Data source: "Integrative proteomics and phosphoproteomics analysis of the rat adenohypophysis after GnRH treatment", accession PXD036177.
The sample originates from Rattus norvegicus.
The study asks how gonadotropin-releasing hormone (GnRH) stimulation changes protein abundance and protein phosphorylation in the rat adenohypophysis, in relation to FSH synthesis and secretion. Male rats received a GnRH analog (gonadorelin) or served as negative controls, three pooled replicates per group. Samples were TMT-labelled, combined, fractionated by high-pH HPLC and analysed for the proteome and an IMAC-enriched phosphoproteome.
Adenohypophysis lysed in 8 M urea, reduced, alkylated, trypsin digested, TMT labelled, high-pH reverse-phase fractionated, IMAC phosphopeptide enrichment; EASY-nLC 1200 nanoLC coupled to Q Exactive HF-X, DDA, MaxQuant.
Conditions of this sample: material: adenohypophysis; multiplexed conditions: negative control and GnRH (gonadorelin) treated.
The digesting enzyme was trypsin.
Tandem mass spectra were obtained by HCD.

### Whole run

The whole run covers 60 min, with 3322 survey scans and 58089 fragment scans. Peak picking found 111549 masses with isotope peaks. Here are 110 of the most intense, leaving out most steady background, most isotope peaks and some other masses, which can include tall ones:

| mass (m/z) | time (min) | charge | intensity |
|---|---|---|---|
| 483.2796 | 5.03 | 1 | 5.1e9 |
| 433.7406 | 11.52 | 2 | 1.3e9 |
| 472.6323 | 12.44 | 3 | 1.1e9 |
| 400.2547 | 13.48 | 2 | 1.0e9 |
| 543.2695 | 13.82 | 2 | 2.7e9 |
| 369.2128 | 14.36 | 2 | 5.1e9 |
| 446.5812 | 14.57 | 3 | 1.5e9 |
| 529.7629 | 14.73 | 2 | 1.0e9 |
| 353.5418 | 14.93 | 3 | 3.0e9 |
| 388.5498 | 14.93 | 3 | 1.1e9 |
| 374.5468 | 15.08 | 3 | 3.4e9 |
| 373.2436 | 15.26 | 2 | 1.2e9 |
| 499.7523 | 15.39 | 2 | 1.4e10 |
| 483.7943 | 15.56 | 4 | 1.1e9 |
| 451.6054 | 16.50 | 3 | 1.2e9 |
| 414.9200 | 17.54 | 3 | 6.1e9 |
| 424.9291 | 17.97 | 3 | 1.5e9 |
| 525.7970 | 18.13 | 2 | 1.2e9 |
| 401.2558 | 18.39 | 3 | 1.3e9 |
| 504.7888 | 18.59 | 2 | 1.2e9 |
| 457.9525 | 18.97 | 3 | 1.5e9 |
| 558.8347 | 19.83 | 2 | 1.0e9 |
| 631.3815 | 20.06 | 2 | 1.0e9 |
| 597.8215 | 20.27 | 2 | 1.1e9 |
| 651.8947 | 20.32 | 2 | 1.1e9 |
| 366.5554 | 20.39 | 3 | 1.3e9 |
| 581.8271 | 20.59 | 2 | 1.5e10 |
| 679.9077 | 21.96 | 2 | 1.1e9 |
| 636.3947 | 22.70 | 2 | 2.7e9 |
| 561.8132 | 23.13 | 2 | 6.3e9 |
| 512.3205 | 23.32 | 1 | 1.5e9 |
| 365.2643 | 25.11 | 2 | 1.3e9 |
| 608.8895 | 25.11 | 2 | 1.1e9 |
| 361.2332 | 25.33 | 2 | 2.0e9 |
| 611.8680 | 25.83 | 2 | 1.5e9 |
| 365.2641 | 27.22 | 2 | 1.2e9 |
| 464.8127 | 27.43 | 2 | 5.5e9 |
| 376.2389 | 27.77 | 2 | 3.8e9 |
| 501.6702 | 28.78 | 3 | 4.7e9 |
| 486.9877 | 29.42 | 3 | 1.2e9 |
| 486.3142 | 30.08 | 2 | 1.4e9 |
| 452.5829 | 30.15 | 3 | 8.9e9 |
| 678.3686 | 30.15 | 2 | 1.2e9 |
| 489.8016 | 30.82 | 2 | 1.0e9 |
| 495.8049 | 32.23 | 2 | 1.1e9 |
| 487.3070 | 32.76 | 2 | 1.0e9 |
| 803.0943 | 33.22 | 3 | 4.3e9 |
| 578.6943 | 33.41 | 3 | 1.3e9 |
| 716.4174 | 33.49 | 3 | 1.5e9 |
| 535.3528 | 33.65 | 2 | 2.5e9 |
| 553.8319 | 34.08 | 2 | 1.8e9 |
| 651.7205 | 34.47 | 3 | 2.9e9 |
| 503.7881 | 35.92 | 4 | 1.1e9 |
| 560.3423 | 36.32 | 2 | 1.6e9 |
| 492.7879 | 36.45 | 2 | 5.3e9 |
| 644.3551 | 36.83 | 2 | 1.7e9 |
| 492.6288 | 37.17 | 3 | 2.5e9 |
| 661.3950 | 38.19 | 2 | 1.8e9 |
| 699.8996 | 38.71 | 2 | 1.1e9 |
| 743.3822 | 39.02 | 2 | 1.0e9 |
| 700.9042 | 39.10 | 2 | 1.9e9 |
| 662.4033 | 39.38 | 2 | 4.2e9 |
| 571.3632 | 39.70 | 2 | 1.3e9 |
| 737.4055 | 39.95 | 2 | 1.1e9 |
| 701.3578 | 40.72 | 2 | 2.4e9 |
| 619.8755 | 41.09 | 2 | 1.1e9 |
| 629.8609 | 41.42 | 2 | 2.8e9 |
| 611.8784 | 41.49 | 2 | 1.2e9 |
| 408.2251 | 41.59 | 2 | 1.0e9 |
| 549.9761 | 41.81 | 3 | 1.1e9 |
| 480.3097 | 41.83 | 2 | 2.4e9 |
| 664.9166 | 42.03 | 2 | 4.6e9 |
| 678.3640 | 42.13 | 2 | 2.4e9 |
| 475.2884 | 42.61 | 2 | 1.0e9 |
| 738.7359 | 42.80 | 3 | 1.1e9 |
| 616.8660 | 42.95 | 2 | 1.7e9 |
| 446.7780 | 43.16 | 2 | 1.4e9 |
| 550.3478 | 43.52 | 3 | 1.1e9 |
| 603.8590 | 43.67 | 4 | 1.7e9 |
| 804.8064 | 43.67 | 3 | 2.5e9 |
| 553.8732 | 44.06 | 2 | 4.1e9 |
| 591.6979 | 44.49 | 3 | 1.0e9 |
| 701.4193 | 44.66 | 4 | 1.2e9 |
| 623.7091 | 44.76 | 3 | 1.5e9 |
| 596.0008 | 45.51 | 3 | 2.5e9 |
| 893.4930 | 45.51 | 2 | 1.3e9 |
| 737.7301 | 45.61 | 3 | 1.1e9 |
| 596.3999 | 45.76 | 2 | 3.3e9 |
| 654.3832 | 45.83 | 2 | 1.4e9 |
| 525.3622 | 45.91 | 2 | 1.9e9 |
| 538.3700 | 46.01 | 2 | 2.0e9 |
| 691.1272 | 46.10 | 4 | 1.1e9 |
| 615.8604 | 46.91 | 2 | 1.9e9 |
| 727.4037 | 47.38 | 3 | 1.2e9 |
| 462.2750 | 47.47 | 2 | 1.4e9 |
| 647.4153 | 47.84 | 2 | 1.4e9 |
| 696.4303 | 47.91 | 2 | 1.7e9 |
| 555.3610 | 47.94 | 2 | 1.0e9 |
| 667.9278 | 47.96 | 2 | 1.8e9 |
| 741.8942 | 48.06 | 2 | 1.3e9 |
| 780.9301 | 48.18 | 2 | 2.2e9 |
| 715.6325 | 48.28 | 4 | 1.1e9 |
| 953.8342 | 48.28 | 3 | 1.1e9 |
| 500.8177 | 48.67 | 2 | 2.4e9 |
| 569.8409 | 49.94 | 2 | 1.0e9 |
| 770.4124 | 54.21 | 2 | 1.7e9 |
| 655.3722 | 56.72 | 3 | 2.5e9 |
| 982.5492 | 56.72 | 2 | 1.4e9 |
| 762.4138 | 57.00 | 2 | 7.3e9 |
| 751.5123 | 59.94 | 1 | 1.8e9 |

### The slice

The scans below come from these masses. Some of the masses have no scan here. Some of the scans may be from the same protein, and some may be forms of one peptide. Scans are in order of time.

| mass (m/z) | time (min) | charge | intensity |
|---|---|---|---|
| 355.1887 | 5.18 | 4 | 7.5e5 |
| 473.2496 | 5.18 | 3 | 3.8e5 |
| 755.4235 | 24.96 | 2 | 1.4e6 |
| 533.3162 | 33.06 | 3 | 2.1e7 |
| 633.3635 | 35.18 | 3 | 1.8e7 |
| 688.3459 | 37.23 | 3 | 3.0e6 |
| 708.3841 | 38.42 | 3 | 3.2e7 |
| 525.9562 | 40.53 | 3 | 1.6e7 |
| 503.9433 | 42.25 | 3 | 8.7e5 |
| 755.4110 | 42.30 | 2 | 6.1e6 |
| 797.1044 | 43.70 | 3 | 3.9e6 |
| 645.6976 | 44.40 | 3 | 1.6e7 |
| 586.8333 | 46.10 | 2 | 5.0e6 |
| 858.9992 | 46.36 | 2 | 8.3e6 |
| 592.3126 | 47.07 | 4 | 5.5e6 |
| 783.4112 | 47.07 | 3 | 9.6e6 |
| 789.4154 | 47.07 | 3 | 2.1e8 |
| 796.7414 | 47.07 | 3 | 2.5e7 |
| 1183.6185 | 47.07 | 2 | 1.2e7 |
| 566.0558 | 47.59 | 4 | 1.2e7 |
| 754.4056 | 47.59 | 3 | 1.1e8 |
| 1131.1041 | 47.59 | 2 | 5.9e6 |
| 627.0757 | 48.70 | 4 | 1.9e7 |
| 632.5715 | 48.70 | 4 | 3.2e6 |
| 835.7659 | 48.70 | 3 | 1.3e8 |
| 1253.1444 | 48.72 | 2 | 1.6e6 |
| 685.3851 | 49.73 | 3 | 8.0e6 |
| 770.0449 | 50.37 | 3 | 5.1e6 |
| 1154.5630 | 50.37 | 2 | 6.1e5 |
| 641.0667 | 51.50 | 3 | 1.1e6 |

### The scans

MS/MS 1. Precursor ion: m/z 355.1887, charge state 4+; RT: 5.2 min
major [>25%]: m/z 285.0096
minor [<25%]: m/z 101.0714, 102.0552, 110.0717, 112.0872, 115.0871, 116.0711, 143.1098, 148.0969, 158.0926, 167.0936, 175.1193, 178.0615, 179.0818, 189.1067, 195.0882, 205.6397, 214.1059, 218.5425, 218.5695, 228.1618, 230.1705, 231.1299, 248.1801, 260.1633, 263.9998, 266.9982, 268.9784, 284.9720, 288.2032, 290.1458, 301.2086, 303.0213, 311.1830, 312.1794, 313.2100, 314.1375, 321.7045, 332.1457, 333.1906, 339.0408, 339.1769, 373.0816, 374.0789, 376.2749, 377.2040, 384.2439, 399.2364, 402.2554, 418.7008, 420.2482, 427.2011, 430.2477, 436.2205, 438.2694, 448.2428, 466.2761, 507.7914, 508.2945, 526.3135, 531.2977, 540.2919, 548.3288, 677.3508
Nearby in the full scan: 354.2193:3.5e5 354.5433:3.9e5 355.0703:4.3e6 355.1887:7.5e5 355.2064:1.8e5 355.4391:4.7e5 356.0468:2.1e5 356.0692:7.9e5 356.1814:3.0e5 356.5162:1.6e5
Top hit: [TMT6plex]-M[Oxidation]AVGHHIHDR - 0.99
Assigned peaks:
m/z 110.0717: H immonium
m/z 112.0872: R-NH3 immonium
m/z 158.0926: y1-NH3
m/z 175.1193: y1
m/z 214.1059: y3²⁺
m/z 230.1705: cleaved tag
m/z 290.1458: y2
m/z 332.1457: internal GHH
m/z 339.1769: y5²⁺
m/z 377.2040: b1
m/z 384.2439: b2-CH4SO
m/z 420.2482: a2
m/z 427.2011: y3
m/z 436.2205: y7²⁺
m/z 448.2428: b2
m/z 540.2919: y4
m/z 677.3508: y5

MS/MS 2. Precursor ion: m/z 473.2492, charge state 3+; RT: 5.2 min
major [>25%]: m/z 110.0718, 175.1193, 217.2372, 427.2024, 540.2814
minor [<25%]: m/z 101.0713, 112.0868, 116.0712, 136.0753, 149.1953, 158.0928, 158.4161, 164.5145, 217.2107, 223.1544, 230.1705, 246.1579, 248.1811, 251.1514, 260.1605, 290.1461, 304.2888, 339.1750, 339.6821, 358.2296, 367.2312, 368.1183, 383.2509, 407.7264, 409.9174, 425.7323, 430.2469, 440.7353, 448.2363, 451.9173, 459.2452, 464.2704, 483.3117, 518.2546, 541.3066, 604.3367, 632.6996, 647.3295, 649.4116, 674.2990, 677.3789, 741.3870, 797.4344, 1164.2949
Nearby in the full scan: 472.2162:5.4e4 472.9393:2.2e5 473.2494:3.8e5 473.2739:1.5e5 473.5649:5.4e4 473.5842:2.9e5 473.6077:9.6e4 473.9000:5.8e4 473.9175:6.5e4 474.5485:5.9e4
Same neutral mass as scan 1, in a different charge state and at about the same time. Shared peaks include scan 1's b2, y1, y2, y3, y4 and y5²⁺.
Top hit: [TMT6plex]-M[Oxidation]AVGHHIHDR - 0.99
Assigned peaks:
m/z 110.0718: H immonium
m/z 112.0868: R-NH3 immonium
m/z 158.0928: y1-NH3
m/z 175.1193: y1
m/z 230.1705: cleaved tag
m/z 290.1461: y2
m/z 339.1750: y5²⁺
m/z 427.2024: y3
m/z 448.2363: b2
m/z 483.3117: b3-CH4SO
m/z 540.2814: y4
m/z 604.3367: b4
m/z 741.3870: b5

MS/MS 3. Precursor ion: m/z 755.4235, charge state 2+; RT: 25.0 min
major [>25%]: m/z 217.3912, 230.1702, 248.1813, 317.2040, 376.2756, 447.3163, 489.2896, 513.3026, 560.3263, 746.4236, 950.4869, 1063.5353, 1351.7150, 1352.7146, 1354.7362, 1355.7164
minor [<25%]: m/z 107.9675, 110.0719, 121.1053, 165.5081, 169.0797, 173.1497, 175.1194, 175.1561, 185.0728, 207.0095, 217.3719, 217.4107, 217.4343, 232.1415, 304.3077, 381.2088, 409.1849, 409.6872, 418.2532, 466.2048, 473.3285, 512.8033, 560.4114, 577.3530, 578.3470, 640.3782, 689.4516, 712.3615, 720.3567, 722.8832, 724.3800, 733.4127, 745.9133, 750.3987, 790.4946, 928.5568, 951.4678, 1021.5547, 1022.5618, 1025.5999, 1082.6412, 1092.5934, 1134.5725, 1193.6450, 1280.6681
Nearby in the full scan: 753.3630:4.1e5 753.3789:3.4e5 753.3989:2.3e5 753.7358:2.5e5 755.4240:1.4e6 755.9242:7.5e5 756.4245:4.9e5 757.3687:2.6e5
Top hit: [TMT6plex]-STAAC[Carbamidomethyl]TELAK[TMT6plex] - 0.99
Assigned peaks:
m/z 230.1702: cleaved tag
m/z 317.2040: b1
m/z 376.2756: y1
m/z 418.2532: b2
m/z 447.3163: y2
m/z 489.2896: b3
m/z 560.3263: b4
m/z 689.4516: y4
m/z 720.3567: b5
m/z 746.4236: parent-H2O²⁺
m/z 790.4946: y5
m/z 1021.5547: y7
m/z 1063.5353: b8
m/z 1092.5934: y8
m/z 1134.5725: b9
m/z 1193.6450: y9

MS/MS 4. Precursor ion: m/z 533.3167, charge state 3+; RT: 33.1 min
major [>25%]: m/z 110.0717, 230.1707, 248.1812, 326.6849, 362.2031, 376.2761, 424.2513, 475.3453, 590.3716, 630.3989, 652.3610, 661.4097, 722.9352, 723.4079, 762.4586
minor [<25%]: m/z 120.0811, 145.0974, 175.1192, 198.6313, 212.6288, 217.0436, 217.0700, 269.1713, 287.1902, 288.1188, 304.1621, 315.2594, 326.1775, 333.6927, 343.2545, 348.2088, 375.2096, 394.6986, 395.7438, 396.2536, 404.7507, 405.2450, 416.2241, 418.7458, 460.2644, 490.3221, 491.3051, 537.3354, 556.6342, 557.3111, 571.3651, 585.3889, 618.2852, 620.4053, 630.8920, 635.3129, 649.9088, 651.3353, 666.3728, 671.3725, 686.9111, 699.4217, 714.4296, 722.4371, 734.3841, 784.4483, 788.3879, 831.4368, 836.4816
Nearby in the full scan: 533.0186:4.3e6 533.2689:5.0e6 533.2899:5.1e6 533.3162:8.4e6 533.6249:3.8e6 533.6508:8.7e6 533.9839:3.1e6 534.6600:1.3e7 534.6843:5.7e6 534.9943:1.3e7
Top hit: [TMT6plex]-GHLDALTADVK[TMT6plex] - 0.99
Assigned peaks:
m/z 110.0717: H immonium
m/z 212.6288: b2²⁺
m/z 230.1707: cleaved tag
m/z 269.1713: b3²⁺
m/z 287.1902: b1
m/z 288.1188: internal TAD
m/z 326.6849: b4²⁺
m/z 362.2031: b5²⁺
m/z 376.2761: y1
m/z 396.2536: a2
m/z 418.7458: b6²⁺
m/z 424.2513: b2
m/z 460.2644: b7-H2O²⁺
m/z 475.3453: y2
m/z 537.3354: b3
m/z 590.3716: y3
m/z 652.3610: b4
m/z 661.4097: y4
m/z 762.4586: y5
m/z 836.4816: b6

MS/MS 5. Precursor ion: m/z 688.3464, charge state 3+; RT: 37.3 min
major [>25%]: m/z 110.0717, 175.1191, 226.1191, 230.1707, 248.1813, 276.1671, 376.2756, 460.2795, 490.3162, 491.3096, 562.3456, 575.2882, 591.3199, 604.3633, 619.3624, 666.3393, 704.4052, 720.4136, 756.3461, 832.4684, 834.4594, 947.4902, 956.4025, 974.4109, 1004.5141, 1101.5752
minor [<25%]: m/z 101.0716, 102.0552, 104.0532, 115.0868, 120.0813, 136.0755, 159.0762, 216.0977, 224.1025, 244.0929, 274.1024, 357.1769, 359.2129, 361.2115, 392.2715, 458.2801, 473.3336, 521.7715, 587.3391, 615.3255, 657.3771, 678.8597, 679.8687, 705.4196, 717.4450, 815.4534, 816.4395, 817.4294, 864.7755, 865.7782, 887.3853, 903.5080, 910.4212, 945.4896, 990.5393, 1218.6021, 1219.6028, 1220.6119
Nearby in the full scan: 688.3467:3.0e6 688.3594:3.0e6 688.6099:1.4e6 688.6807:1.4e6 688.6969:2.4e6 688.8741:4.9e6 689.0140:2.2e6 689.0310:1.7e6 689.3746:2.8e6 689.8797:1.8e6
Top hit: [TMT6plex]-M[Oxidation]YTDMSVSADLNNK[TMT6plex] - 0.75; or [TMT6plex]-MYTDM[Oxidation]SVSADLNNK[TMT6plex] - 0.25
Assigned peaks under the best match:
m/z 104.0532: M immonium
m/z 136.0755: Y immonium
m/z 230.1707: cleaved tag
m/z 274.1024: internal SAD
m/z 376.2756: y1
m/z 490.3162: y2
m/z 587.3391: y3-NH3
m/z 604.3633: y3
m/z 717.4450: y4
m/z 756.3461: b4
m/z 815.4534: y5-NH3
m/z 832.4684: y5
m/z 887.3853: b5
m/z 903.5080: y6
m/z 910.4212: b6-CH4SO
m/z 956.4025: b6-H2O
m/z 974.4109: b6
m/z 990.5393: y7

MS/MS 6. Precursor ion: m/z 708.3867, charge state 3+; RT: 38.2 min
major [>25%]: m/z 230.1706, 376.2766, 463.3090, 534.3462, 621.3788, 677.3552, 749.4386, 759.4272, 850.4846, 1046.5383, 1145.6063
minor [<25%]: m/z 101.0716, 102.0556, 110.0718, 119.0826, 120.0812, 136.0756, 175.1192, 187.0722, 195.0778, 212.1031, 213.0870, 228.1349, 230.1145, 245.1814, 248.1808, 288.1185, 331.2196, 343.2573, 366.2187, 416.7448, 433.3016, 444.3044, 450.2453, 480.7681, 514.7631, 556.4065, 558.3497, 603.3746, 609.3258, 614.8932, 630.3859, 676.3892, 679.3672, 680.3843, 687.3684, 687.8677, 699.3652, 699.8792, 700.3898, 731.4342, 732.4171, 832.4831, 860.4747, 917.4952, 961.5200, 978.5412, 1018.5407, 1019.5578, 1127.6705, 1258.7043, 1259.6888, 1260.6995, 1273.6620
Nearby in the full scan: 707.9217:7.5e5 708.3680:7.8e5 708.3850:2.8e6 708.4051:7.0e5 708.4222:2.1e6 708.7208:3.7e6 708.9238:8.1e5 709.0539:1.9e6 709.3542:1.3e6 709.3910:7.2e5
Top hit: [TMT6plex]-TLWETGEVQTQSASK[TMT6plex] - 0.99
Assigned peaks:
m/z 101.0716: Q immonium
m/z 102.0556: E immonium
m/z 187.0722: internal GE
m/z 212.1031: internal QT-H2O
m/z 228.1349: internal VQ
m/z 230.1145: internal QT
m/z 230.1706: cleaved tag
m/z 288.1185: internal ETG
m/z 331.2196: b1
m/z 366.2187: y5-H2O²⁺
m/z 376.2766: y1
m/z 416.7448: y6-H2O²⁺
m/z 444.3044: b2
m/z 463.3090: y2
m/z 480.7681: y7-H2O²⁺
m/z 534.3462: y3
m/z 621.3788: y4
m/z 630.3859: b3
m/z 731.4342: a4
m/z 732.4171: y5-NH3
m/z 749.4386: y5
m/z 759.4272: b4
m/z 832.4831: a5
m/z 850.4846: y6
m/z 860.4747: b5
m/z 917.4952: b6
m/z 961.5200: y7-NH3
m/z 978.5412: y7
m/z 1018.5407: a7
m/z 1046.5383: b7
m/z 1145.6063: b8
m/z 1273.6620: b9

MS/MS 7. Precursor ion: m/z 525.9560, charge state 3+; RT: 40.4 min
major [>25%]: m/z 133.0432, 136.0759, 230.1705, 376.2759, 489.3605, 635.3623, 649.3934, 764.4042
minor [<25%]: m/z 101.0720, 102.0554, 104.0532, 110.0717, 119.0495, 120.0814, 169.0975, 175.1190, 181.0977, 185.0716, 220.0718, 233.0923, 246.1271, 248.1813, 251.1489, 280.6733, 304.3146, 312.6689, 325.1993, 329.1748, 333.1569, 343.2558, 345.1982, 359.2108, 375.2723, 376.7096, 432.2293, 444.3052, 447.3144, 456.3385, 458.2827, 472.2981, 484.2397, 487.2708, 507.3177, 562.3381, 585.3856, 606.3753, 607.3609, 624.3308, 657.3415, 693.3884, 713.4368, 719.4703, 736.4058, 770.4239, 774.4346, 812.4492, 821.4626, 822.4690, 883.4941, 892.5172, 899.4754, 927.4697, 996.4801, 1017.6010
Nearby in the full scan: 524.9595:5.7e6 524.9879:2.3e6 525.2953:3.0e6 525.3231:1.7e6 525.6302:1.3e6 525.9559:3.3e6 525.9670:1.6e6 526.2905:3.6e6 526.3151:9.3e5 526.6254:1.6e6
Top hit: [TMT6plex]-ELYEYC[Carbamidomethyl]IK[TMT6plex] - 0.99
Assigned peaks:
m/z 102.0554: E immonium
m/z 133.0432: C(cam) immonium
m/z 136.0759: Y immonium
m/z 230.1705: cleaved tag
m/z 325.1993: y3²⁺
m/z 359.2108: b1
m/z 376.2759: y1
m/z 444.3052: a2
m/z 472.2981: b2
m/z 489.3605: y2
m/z 607.3609: a3
m/z 635.3623: b3
m/z 649.3934: y3
m/z 736.4058: a4
m/z 764.4042: b4
m/z 812.4492: y4
m/z 899.4754: a5
m/z 927.4697: b5

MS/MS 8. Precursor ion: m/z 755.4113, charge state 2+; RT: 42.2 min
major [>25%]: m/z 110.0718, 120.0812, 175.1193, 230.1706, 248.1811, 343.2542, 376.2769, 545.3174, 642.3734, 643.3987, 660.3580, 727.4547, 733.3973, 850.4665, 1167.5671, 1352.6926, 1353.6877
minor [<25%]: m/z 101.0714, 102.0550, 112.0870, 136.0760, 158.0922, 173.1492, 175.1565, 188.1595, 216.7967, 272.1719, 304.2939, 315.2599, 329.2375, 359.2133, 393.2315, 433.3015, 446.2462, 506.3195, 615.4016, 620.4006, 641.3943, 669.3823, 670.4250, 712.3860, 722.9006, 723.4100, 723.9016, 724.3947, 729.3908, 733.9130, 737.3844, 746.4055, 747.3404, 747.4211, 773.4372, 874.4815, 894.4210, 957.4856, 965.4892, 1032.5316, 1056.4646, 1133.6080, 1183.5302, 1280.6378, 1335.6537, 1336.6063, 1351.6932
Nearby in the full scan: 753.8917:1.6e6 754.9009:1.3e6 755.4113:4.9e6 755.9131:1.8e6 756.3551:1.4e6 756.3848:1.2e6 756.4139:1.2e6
Top hit: [TMT6plex]-LW[Oxidation]DLTTGTTTR - 0.90
Assigned peaks:
m/z 112.0870: R-NH3 immonium
m/z 158.0922: y1-NH3
m/z 175.1193: y1
m/z 230.1706: cleaved tag
m/z 315.2599: a1
m/z 343.2542: b1
m/z 660.3580: b3
m/z 737.3844: y7
m/z 746.4055: parent-H2O²⁺
m/z 773.4372: b4
m/z 850.4665: y8
m/z 874.4815: b5
m/z 965.4892: y9
m/z 1133.6080: b8
m/z 1167.5671: y10

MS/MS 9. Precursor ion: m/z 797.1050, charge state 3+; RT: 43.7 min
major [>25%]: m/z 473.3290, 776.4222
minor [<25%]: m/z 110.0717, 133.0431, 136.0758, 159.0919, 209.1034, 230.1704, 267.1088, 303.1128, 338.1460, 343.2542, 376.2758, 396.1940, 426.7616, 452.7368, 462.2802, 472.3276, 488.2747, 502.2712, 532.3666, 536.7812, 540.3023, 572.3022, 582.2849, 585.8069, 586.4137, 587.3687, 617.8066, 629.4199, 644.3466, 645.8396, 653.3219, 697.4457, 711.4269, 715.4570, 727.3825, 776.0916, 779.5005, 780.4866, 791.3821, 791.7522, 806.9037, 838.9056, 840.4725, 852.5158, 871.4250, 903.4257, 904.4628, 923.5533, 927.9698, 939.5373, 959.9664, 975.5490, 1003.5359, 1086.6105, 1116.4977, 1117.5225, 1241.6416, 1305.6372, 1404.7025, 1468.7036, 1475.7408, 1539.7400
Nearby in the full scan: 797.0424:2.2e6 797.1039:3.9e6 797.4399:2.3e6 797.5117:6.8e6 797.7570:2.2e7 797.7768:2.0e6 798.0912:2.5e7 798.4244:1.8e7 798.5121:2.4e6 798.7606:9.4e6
Top hit: [TMT6plex]-KGFNEGLWEIENNPGVK[TMT6plex] - 0.35; or K[TMT6plex]GFNEGLWEIENNPGVK[TMT6plex] - 0.30
Assigned peaks under the best match:
m/z 159.0919: W immonium
m/z 230.1704: cleaved tag
m/z 376.2758: y1
m/z 488.2747: b7²⁺
m/z 532.3666: y3
m/z 629.4199: y4
m/z 645.8396: b9²⁺
m/z 840.4725: y6-NH3
m/z 975.5490: b7

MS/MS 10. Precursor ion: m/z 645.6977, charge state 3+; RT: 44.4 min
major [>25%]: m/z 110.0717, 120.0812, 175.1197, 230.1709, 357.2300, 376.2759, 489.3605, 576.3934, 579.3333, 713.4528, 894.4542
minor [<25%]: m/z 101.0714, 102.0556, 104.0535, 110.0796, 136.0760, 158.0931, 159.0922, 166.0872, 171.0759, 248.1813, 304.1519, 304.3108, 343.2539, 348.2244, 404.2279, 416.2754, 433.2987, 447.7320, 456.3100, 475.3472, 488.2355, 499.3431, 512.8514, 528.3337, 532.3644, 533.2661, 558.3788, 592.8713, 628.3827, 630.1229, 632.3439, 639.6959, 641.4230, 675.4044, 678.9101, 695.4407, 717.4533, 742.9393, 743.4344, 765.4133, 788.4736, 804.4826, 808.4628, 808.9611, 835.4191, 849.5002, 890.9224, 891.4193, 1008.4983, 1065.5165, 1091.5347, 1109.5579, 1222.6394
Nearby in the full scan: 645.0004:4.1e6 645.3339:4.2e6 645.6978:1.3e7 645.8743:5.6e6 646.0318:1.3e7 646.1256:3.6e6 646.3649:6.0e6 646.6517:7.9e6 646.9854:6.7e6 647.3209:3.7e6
Top hit: [TMT6plex]-SVYWENTLHSLK[TMT6plex] - 0.99
Assigned peaks:
m/z 102.0556: E immonium
m/z 110.0717: H immonium
m/z 136.0760: Y immonium
m/z 159.0922: W immonium
m/z 230.1709: cleaved tag
m/z 348.2244: y4-H2O²⁺
m/z 357.2300: y4²⁺
m/z 376.2759: y1
m/z 416.2754: b2
m/z 489.3605: y2
m/z 558.3788: y3-H2O
m/z 576.3934: y3
m/z 579.3333: b3
m/z 639.6959: parent-H2O³⁺
m/z 695.4407: y4-H2O
m/z 713.4528: y4
m/z 765.4133: b4
m/z 894.4542: b5
m/z 1008.4983: b6
m/z 1091.5347: b7-H2O
m/z 1109.5579: b7
m/z 1222.6394: b8

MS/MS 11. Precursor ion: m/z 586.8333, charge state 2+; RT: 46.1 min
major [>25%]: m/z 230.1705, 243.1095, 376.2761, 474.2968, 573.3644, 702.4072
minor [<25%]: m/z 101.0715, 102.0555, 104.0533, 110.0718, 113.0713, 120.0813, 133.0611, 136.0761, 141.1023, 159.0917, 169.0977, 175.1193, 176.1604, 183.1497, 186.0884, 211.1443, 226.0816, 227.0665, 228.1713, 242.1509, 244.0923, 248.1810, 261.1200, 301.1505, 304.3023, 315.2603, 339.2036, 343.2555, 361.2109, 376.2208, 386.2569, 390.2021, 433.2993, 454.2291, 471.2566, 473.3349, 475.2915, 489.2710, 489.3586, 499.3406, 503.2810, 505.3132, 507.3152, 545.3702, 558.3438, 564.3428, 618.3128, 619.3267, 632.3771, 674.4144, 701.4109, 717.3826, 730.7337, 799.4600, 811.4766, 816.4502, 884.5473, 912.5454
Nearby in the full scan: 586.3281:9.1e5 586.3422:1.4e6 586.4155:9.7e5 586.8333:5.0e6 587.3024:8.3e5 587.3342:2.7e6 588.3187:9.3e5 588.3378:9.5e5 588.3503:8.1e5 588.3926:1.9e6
Top hit: [TMT6plex]-LMVEPLQN - 0.99
Assigned peaks:
m/z 101.0715: Q immonium
m/z 102.0555: E immonium
m/z 104.0533: M immonium
m/z 133.0611: y1
m/z 230.1705: cleaved tag
m/z 243.1095: y2-H2O
m/z 244.0923: y2-NH3
m/z 261.1200: y2
m/z 315.2603: a1
m/z 339.2036: internal PLQ
m/z 343.2555: b1
m/z 454.2291: y4-NH3
m/z 471.2566: y4
m/z 474.2968: b2
m/z 545.3702: a3
m/z 573.3644: b3
m/z 674.4144: a4
m/z 702.4072: b4
m/z 799.4600: b5
m/z 884.5473: a6
m/z 912.5454: b6

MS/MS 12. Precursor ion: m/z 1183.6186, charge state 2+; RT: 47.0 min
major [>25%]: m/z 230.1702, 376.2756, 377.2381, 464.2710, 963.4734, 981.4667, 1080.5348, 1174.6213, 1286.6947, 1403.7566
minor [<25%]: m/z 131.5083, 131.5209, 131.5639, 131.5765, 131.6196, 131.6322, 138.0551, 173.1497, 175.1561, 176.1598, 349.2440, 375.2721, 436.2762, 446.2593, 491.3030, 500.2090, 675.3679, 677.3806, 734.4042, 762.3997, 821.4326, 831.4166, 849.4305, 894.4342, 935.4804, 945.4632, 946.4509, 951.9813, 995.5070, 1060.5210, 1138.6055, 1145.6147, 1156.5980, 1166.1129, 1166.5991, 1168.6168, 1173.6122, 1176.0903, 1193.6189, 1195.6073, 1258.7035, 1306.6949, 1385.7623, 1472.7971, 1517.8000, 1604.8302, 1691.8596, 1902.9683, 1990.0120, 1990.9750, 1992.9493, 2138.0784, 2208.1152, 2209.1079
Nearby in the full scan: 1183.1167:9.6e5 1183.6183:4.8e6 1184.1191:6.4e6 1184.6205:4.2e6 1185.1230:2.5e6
Top hit: [TMT6plex]-FSPNSSNPIIVSC[Carbamidomethyl]GWDK[TMT6plex] - 0.99
Assigned peaks:
m/z 230.1702: cleaved tag
m/z 349.2440: a1
m/z 376.2756: y1
m/z 377.2381: b1
m/z 436.2762: a2
m/z 446.2593: b2-H2O
m/z 464.2710: b2
m/z 491.3030: y2
m/z 500.2090: internal PNSSN
m/z 675.3679: b4
m/z 677.3806: y3
m/z 734.4042: y4
m/z 762.3997: b5
m/z 821.4326: a6
m/z 831.4166: b6-H2O
m/z 849.4305: b6
m/z 894.4342: y5
m/z 935.4804: a7
m/z 945.4632: b7-H2O
m/z 946.4509: b7-NH3
m/z 951.9813: y15²⁺
m/z 963.4734: b7
m/z 981.4667: y6
m/z 995.5070: y16²⁺
m/z 1060.5210: b8
m/z 1080.5348: y7
m/z 1145.6147: a9
m/z 1173.6122: b9
m/z 1174.6213: b9 M+1
m/z 1193.6189: y8
m/z 1258.7035: a10
m/z 1286.6947: b10
m/z 1306.6949: y9
m/z 1385.7623: b11
m/z 1403.7566: y10
m/z 1472.7971: b12
m/z 1517.8000: y11
m/z 1604.8302: y12
m/z 1691.8596: y13
m/z 1902.9683: y15

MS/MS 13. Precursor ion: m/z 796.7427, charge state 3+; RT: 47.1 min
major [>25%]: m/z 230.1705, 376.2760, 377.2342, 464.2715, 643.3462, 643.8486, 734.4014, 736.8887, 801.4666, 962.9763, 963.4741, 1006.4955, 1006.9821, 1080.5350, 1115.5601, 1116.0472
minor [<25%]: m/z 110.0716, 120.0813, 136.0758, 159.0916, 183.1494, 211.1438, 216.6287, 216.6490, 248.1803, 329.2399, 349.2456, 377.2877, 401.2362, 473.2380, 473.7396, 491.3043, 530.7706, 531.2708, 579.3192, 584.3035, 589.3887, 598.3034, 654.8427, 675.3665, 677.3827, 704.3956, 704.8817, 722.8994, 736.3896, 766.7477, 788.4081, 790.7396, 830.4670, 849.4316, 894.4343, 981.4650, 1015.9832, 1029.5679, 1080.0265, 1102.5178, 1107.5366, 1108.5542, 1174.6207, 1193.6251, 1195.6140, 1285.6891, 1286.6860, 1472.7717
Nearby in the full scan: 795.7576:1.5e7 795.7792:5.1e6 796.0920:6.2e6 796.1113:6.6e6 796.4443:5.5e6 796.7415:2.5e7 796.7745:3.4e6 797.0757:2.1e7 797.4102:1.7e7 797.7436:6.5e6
Top hit: no reliable match

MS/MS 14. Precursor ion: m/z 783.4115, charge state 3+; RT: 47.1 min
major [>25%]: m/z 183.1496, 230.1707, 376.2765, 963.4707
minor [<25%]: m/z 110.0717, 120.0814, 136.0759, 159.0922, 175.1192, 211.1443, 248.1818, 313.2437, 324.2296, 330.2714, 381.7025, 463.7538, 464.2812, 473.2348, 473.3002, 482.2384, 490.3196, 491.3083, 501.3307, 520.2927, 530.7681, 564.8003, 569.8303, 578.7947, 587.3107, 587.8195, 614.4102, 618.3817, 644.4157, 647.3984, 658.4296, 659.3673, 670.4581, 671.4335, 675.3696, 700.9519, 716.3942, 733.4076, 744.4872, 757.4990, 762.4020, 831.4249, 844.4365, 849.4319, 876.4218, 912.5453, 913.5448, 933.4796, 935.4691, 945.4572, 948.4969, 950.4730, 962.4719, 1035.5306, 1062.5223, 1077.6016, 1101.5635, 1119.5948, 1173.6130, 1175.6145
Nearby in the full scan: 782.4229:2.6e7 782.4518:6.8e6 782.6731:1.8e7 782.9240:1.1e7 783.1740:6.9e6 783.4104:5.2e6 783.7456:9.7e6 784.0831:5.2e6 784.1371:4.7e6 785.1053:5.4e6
Against scan 12, this peptide measures about 18.01 Da lighter. Shared peaks include scan 12's b4, b5, b6, b7, b9 and y1. Shifted by that mass: that scan's y2 to 473.3002, y3 to 659.3673, y4 to 716.3942, y5 to 876.4218, y7 to 1062.5223.
Top hit: [TMT6plex]-FSPNSSNPIIVSC[Carbamidomethyl]GWD[Dehydrated]K[TMT6plex] - 0.85
Assigned peaks:
m/z 120.0814: F immonium
m/z 159.0922: W immonium
m/z 230.1707: cleaved tag
m/z 324.2296: internal PII
m/z 376.2765: y1
m/z 473.2348: y6-H2O²⁺
m/z 473.3002: y2
m/z 482.2384: y6²⁺
m/z 659.3673: y3
m/z 675.3696: b4
m/z 716.3942: y4
m/z 762.4020: b5
m/z 831.4249: b6-H2O
m/z 849.4319: b6
m/z 876.4218: y5
m/z 945.4572: b7-H2O
m/z 963.4707: b7
m/z 1062.5223: y7
m/z 1173.6130: b9
m/z 1175.6145: y8

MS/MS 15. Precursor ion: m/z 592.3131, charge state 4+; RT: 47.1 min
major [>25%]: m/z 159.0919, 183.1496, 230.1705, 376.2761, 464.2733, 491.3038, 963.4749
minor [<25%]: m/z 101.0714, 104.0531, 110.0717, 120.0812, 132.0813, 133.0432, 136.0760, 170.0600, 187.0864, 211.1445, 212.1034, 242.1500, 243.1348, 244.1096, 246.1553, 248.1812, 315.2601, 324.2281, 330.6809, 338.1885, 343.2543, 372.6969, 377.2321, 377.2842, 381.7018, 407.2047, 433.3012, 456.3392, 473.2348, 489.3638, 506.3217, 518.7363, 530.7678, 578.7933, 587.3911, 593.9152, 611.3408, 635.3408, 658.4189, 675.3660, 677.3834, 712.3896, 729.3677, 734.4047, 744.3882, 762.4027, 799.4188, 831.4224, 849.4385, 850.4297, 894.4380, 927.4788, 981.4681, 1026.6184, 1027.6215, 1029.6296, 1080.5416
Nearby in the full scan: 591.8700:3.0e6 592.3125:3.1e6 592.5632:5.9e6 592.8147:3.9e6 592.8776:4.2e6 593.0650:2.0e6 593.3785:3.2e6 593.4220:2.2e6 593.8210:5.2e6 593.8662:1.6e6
Same neutral mass as scan 12, in a different charge state and at about the same time. Recurring here: that scan's b7, y1, y2, y3, y4, y5, y6 and y7.
Top hit: [TMT6plex]-FSPNSSNPIIVSC[Carbamidomethyl]GWDK[TMT6plex] - 0.99
Assigned peaks:
m/z 120.0812: F immonium
m/z 133.0432: C(cam) immonium
m/z 159.0919: W immonium
m/z 183.1496: internal PI-CO
m/z 211.1445: internal PI
m/z 212.1034: internal PN
m/z 230.1705: cleaved tag
m/z 244.1096: internal GW
m/z 246.1553: y2²⁺
m/z 324.2281: internal PII
m/z 330.6809: y3-NH3²⁺
m/z 376.2761: y1
m/z 464.2733: b2
m/z 491.3038: y2
m/z 675.3660: b4
m/z 677.3834: y3
m/z 734.4047: y4
m/z 744.3882: b5-H2O
m/z 762.4027: b5
m/z 831.4224: b6-H2O
m/z 849.4385: b6
m/z 894.4380: y5
m/z 963.4749: b7
m/z 981.4681: y6
m/z 1080.5416: y7

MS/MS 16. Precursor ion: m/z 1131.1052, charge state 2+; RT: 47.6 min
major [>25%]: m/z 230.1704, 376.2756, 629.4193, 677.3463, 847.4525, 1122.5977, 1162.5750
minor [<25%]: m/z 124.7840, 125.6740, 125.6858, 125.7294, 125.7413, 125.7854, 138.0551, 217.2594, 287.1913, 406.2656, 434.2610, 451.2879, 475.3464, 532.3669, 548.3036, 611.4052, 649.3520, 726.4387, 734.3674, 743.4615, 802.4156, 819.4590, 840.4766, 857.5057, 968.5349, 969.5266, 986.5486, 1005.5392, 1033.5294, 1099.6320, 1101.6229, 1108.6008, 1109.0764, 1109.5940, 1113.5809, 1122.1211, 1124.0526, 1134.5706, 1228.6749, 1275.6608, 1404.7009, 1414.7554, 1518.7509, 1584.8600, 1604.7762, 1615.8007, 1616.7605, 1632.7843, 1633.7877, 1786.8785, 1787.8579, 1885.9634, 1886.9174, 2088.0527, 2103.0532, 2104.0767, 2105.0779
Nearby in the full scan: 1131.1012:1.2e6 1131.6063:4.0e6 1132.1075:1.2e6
Top hit: [TMT6plex]-GFNEGLWEIENNPGVK[TMT6plex] - 0.99
Assigned peaks:
m/z 230.1704: cleaved tag
m/z 287.1913: b1
m/z 376.2756: y1
m/z 406.2656: a2
m/z 434.2610: b2
m/z 475.3464: y2
m/z 532.3669: y3
m/z 548.3036: b3
m/z 611.4052: y4-H2O
m/z 629.4193: y4
m/z 649.3520: a4
m/z 677.3463: b4
m/z 726.4387: y5-NH3
m/z 734.3674: b5
m/z 743.4615: y5
m/z 819.4590: a6
m/z 840.4766: y6-NH3
m/z 847.4525: b6
m/z 857.5057: y6
m/z 968.5349: y7-H2O
m/z 969.5266: y7-NH3
m/z 986.5486: y7
m/z 1005.5392: a7
m/z 1033.5294: b7
m/z 1099.6320: y8
m/z 1122.5977: parent-NH3²⁺
m/z 1162.5750: b8
m/z 1228.6749: y9
m/z 1275.6608: b9
m/z 1404.7009: b10
m/z 1414.7554: y10
m/z 1518.7509: b11
m/z 1584.8600: y12
m/z 1632.7843: b12
m/z 1633.7877: b12 M+1

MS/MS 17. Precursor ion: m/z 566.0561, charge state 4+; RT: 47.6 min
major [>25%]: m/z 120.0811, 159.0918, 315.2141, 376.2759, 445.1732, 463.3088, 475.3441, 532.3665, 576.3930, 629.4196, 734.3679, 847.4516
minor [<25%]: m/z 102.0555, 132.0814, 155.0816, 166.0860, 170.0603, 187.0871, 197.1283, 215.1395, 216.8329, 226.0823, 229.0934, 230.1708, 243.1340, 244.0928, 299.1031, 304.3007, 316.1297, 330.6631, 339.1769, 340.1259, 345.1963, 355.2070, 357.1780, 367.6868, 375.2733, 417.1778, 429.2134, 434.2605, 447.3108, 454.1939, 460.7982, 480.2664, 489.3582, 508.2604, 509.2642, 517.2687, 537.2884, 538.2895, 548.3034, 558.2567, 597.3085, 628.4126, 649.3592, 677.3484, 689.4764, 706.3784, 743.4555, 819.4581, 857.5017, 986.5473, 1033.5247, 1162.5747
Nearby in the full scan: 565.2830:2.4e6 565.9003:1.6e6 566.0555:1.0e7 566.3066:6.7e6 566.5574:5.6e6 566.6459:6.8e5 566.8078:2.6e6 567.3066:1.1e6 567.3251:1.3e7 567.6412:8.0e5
The same neutral mass as scan 16, at another charge and at about the same time. The peaks in common include scan 16's b8, y1, y2, y3, y4, y5, y6 and y7.
Top hit: [TMT6plex]-GFNEGLWEIENNPGVK[TMT6plex] - 0.99
Assigned peaks:
m/z 102.0555: E immonium
m/z 120.0811: F immonium
m/z 155.0816: internal PG
m/z 159.0918: W immonium
m/z 215.1395: internal EI-CO
m/z 226.0823: internal NE-H2O
m/z 229.0934: internal NN
m/z 230.1708: cleaved tag
m/z 243.1340: internal EI
m/z 244.0928: internal NE
m/z 315.2141: y4²⁺
m/z 316.1297: internal WE
m/z 357.1780: internal IEN
m/z 376.2759: y1
m/z 429.2134: internal LWE
m/z 434.2605: b2
m/z 475.3441: y2
m/z 532.3665: y3
m/z 548.3034: b3
m/z 558.2567: internal WEIE
m/z 629.4196: y4
m/z 677.3484: b4
m/z 734.3679: b5
m/z 743.4555: y5
m/z 819.4581: a6
m/z 847.4516: b6
m/z 857.5017: y6
m/z 986.5473: y7
m/z 1033.5247: b7
m/z 1162.5747: b8

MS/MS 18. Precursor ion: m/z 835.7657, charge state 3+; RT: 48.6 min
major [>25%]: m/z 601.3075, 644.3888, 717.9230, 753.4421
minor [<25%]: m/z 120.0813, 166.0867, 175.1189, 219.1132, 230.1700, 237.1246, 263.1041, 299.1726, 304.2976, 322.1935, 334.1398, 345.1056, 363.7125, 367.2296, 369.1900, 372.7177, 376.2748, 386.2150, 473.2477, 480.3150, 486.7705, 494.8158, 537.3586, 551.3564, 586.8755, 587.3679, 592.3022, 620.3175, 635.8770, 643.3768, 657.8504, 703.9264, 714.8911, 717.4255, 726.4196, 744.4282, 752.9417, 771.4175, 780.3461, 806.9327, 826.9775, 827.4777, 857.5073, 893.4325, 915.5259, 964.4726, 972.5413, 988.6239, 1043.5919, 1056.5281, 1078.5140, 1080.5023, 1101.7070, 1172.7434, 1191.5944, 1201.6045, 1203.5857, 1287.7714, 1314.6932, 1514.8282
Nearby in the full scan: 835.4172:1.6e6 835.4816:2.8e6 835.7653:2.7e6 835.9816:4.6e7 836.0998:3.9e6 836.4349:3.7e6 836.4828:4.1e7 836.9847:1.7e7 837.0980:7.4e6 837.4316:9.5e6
Top hit: [TMT6plex]-HLYTLDGGDIINALC[Carbamidomethyl]FSPNR - 0.99
Assigned peaks:
m/z 120.0813: F immonium
m/z 175.1189: y1
m/z 230.1700: cleaved tag
m/z 237.1246: y4²⁺
m/z 299.1726: internal INA
m/z 322.1935: b3²⁺
m/z 345.1056: internal DGGD
m/z 363.7125: b4-H2O²⁺
m/z 367.2296: b1
m/z 369.1900: y3-NH3
m/z 372.7177: b4²⁺
m/z 386.2150: y3
m/z 473.2477: y4
m/z 480.3150: b2
m/z 486.7705: b6²⁺
m/z 592.3022: b9-H2O²⁺
m/z 601.3075: b9²⁺
m/z 620.3175: y5
m/z 643.3768: b3
m/z 657.8504: b10²⁺
m/z 726.4196: b4-H2O
m/z 744.4282: b4
m/z 771.4175: b12²⁺
m/z 780.3461: y6
m/z 806.9327: b13²⁺
m/z 857.5073: b5
m/z 893.4325: y7
m/z 964.4726: y8
m/z 972.5413: b6
m/z 1078.5140: y9
m/z 1191.5944: y10
m/z 1201.6045: b9
m/z 1314.6932: b10

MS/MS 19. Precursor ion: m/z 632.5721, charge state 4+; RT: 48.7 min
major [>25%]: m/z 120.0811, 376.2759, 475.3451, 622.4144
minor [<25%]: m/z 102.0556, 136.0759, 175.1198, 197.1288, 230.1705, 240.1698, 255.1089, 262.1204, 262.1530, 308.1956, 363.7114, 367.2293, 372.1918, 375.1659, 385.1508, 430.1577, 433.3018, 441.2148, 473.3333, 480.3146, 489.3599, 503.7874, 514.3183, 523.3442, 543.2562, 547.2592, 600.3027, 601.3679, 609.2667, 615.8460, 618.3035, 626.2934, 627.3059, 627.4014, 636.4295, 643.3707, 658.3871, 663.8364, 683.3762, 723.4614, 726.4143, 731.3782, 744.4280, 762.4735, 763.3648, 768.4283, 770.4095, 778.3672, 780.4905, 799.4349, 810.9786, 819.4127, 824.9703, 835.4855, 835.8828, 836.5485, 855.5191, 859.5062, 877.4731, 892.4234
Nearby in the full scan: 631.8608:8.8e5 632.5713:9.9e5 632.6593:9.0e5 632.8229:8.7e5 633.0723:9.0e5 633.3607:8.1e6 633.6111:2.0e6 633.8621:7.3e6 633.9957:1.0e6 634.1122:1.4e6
Top hit: [TMT6plex]-HLYTLDGGDIINALC[Carbamidomethyl]FSPNR plus a sodium ion in place of a proton (+21.982 Da), site not determined - 0.40
Assigned peaks:
m/z 120.0811: F immonium
m/z 136.0759: Y immonium
m/z 175.1198: y1
m/z 230.1705: cleaved tag
m/z 363.7114: b4-H2O²⁺
m/z 367.2293: b1
m/z 480.3146: b2
m/z 643.3707: b3
m/z 726.4143: b4-H2O
m/z 744.4280: b4
m/z 778.3672: y14²⁺
m/z 835.8828: y15²⁺
m/z 892.4234: y16²⁺

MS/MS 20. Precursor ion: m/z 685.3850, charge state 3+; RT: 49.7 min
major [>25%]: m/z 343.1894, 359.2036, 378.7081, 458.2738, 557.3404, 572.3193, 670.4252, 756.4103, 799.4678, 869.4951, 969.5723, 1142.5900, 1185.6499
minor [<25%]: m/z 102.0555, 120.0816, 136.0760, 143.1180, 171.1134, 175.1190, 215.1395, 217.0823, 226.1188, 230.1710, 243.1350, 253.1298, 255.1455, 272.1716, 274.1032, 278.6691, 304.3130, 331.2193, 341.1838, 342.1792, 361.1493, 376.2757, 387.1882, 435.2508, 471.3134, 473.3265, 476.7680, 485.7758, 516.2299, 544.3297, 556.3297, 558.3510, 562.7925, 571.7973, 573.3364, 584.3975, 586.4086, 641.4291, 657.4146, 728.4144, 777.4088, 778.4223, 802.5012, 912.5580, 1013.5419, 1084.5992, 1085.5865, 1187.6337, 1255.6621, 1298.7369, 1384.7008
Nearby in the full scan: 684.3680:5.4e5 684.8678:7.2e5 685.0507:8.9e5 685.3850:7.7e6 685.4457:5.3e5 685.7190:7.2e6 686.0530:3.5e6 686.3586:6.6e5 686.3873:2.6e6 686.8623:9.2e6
Top hit: [TMT6plex]-TPQEAITDGLEIVVSPR - 0.99
Assigned peaks:
m/z 102.0555: E immonium
m/z 143.1180: internal GL-CO
m/z 171.1134: internal GL
m/z 175.1190: y1
m/z 215.1395: internal IT
m/z 217.0823: internal TD
m/z 226.1188: internal PQ
m/z 230.1710: cleaved tag
m/z 243.1350: internal LE
m/z 255.1455: y2-NH3
m/z 272.1716: y2
m/z 274.1032: internal TDG
m/z 331.2193: b1
m/z 342.1792: y3-NH3
m/z 359.2036: y3
m/z 387.1882: internal ITDG
m/z 458.2738: y4
m/z 556.3297: b3
m/z 557.3404: y5
m/z 670.4252: y6
m/z 728.4144: a5
m/z 756.4103: b5
m/z 799.4678: y7
m/z 869.4951: b6
m/z 912.5580: y8
m/z 969.5723: y9
m/z 1084.5992: y10
m/z 1142.5900: b9
m/z 1185.6499: y11
m/z 1298.7369: y12

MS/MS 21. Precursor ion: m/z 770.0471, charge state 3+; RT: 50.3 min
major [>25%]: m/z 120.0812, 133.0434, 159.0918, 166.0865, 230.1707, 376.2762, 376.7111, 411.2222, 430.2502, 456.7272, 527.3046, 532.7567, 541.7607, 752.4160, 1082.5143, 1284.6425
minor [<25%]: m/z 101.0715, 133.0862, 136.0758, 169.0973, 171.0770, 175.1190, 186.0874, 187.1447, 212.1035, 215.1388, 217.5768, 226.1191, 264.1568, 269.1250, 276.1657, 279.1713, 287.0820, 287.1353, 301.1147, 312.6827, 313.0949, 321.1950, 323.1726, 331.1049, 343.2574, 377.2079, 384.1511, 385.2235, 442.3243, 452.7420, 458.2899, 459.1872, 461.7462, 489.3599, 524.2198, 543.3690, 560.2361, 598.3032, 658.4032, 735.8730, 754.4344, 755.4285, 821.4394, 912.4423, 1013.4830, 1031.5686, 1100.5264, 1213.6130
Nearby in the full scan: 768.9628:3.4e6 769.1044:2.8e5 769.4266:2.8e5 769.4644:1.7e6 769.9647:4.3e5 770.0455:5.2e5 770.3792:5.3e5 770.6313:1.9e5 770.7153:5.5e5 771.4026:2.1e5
Top hit: [TMT6plex]-AEPPQC[Carbamidomethyl]TSLAWSADGQTLF - 0.99
Assigned peaks:
m/z 101.0715: Q immonium
m/z 120.0812: F immonium
m/z 133.0434: C(cam) immonium
m/z 159.0918: W immonium
m/z 166.0865: y1
m/z 230.1707: cleaved tag
m/z 269.1250: internal GQT-H2O
m/z 279.1713: y2
m/z 287.1353: internal GQT
m/z 301.1147: internal DGQ
m/z 323.1726: internal PPQ
m/z 430.2502: b2
m/z 527.3046: b3
m/z 752.4160: b5
m/z 912.4423: b6
m/z 1013.4830: b7
m/z 1082.5143: b8-H2O
m/z 1100.5264: b8
m/z 1213.6130: b9
m/z 1284.6425: b10

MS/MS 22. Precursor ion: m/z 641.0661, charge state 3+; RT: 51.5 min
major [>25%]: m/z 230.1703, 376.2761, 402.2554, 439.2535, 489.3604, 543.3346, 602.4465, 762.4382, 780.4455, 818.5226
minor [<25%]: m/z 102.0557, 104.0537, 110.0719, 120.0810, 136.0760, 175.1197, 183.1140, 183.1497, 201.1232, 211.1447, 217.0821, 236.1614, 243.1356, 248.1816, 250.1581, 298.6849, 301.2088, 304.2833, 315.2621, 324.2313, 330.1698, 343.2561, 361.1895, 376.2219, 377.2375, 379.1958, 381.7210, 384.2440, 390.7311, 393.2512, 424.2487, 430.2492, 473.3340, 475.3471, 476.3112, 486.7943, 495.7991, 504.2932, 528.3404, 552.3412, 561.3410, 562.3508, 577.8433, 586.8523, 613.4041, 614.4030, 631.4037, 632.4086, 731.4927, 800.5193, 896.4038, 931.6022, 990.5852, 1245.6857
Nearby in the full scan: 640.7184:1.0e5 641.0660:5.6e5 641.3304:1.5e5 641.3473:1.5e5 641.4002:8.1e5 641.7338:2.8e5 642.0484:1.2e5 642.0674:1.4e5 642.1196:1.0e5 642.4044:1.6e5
Top hit: [TMT6plex]-ATPPPSPLLSELLK[TMT6plex] - 0.99
Assigned peaks:
m/z 102.0557: E immonium
m/z 183.1140: internal LS-H2O
m/z 183.1497: internal PL-CO
m/z 201.1232: internal LS
m/z 211.1447: internal PL
m/z 217.0821: internal SE
m/z 230.1703: cleaved tag
m/z 243.1356: internal EL
m/z 301.2088: b1
m/z 324.2313: internal PLL
m/z 376.2761: y1
m/z 379.1958: internal PPPS
m/z 384.2440: b2-H2O
m/z 402.2554: b2
m/z 489.3604: y2
m/z 602.4465: y3
m/z 731.4927: y4
m/z 762.4382: b6-H2O
m/z 780.4455: b6
m/z 800.5193: y5-H2O
m/z 818.5226: y5
m/z 931.6022: y6
m/z 990.5852: b8

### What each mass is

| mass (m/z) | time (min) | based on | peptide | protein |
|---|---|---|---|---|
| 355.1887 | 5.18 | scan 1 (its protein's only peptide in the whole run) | [TMT6plex]-M[Oxidation]AVGHHIHDR | Mlf1 (rests on one peptide) |
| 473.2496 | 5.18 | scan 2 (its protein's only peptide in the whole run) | [TMT6plex]-M[Oxidation]AVGHHIHDR | Mlf1 (rests on one peptide) |
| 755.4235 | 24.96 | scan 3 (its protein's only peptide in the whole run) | [TMT6plex]-STAAC[Carbamidomethyl]TELAK[TMT6plex] | Prpsap1 (rests on one peptide) |
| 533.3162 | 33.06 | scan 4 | [TMT6plex]-GHLDALTADVK[TMT6plex] | Nup107 |
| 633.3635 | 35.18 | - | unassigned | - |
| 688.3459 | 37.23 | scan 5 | [TMT6plex]-M[Oxidation]YTDMSVSADLNNK[TMT6plex] (site uncertain) | Cul2 |
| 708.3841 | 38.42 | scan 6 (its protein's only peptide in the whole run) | [TMT6plex]-TLWETGEVQTQSASK[TMT6plex] | Lsp1 (rests on one peptide) |
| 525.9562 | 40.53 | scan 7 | [TMT6plex]-ELYEYC[Carbamidomethyl]IK[TMT6plex] | Bud31 |
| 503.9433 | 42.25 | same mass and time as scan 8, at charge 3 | [TMT6plex]-LW[Oxidation]DLTTGTTTR | Rack1 |
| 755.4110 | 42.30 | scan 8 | [TMT6plex]-LW[Oxidation]DLTTGTTTR | Rack1 |
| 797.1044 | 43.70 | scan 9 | [TMT6plex]-KGFNEGLWEIENNPGVK[TMT6plex] (only a guess) | Hdgfl3, if the peptide is right |
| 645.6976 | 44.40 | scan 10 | [TMT6plex]-SVYWENTLHSLK[TMT6plex] | Nup107 |
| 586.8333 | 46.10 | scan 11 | [TMT6plex]-LMVEPLQN | Cul2 |
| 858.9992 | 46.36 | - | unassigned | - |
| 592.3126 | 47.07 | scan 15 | [TMT6plex]-FSPNSSNPIIVSC[Carbamidomethyl]GWDK[TMT6plex] | Rack1 |
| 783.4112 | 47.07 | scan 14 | [TMT6plex]-FSPNSSNPIIVSC[Carbamidomethyl]GWD[Dehydrated]K[TMT6plex] | Rack1 |
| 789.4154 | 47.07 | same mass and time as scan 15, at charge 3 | [TMT6plex]-FSPNSSNPIIVSC[Carbamidomethyl]GWDK[TMT6plex] | Rack1 |
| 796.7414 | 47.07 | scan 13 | unassigned | - |
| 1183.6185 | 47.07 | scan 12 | [TMT6plex]-FSPNSSNPIIVSC[Carbamidomethyl]GWDK[TMT6plex] | Rack1 |
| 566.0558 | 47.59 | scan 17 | [TMT6plex]-GFNEGLWEIENNPGVK[TMT6plex] | Hdgfl3 |
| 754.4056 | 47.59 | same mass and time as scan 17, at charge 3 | [TMT6plex]-GFNEGLWEIENNPGVK[TMT6plex] | Hdgfl3 |
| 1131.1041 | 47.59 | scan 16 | [TMT6plex]-GFNEGLWEIENNPGVK[TMT6plex] | Hdgfl3 |
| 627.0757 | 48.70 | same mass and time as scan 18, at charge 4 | [TMT6plex]-HLYTLDGGDIINALC[Carbamidomethyl]FSPNR | Rack1 |
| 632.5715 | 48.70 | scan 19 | [TMT6plex]-HLYTLDGGDIINALC[Carbamidomethyl]FSPNR with a sodium ion in place of a proton (+21.982 Da) (unlocalised) (only a guess) | Rack1, if the peptide is right |
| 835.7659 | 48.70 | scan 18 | [TMT6plex]-HLYTLDGGDIINALC[Carbamidomethyl]FSPNR | Rack1 |
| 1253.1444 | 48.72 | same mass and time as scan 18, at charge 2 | [TMT6plex]-HLYTLDGGDIINALC[Carbamidomethyl]FSPNR | Rack1 |
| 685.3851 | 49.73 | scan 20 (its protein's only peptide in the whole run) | [TMT6plex]-TPQEAITDGLEIVVSPR | Rnf2 (rests on one peptide) |
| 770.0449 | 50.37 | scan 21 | [TMT6plex]-AEPPQC[Carbamidomethyl]TSLAWSADGQTLF | Rack1 |
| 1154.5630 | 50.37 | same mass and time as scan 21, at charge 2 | [TMT6plex]-AEPPQC[Carbamidomethyl]TSLAWSADGQTLF | Rack1 |
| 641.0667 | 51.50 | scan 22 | [TMT6plex]-ATPPPSPLLSELLK[TMT6plex] | Brd8 |

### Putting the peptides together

- Scans 4 and 10: 2 peptides of Nuclear pore complex protein Nup107 (Nup107, P52590). These scans cover residues 295-306 and 805-815 of its 926 residues.
- Scans 5 and 11: 2 peptides of Cullin 2 (Cul2, D4A0H4). These scans cover residues 150-157 and 476-489 of its 745 residues.
- Scans 8, 12, 14, 15, 18 and 21: 4 peptides of Small ribosomal subunit protein RACK1 (Rack1, P63245). These scans cover residues 89-99, 156-172, 226-245 and 281-299 of its 317 residues. Scan 19 may belong here too.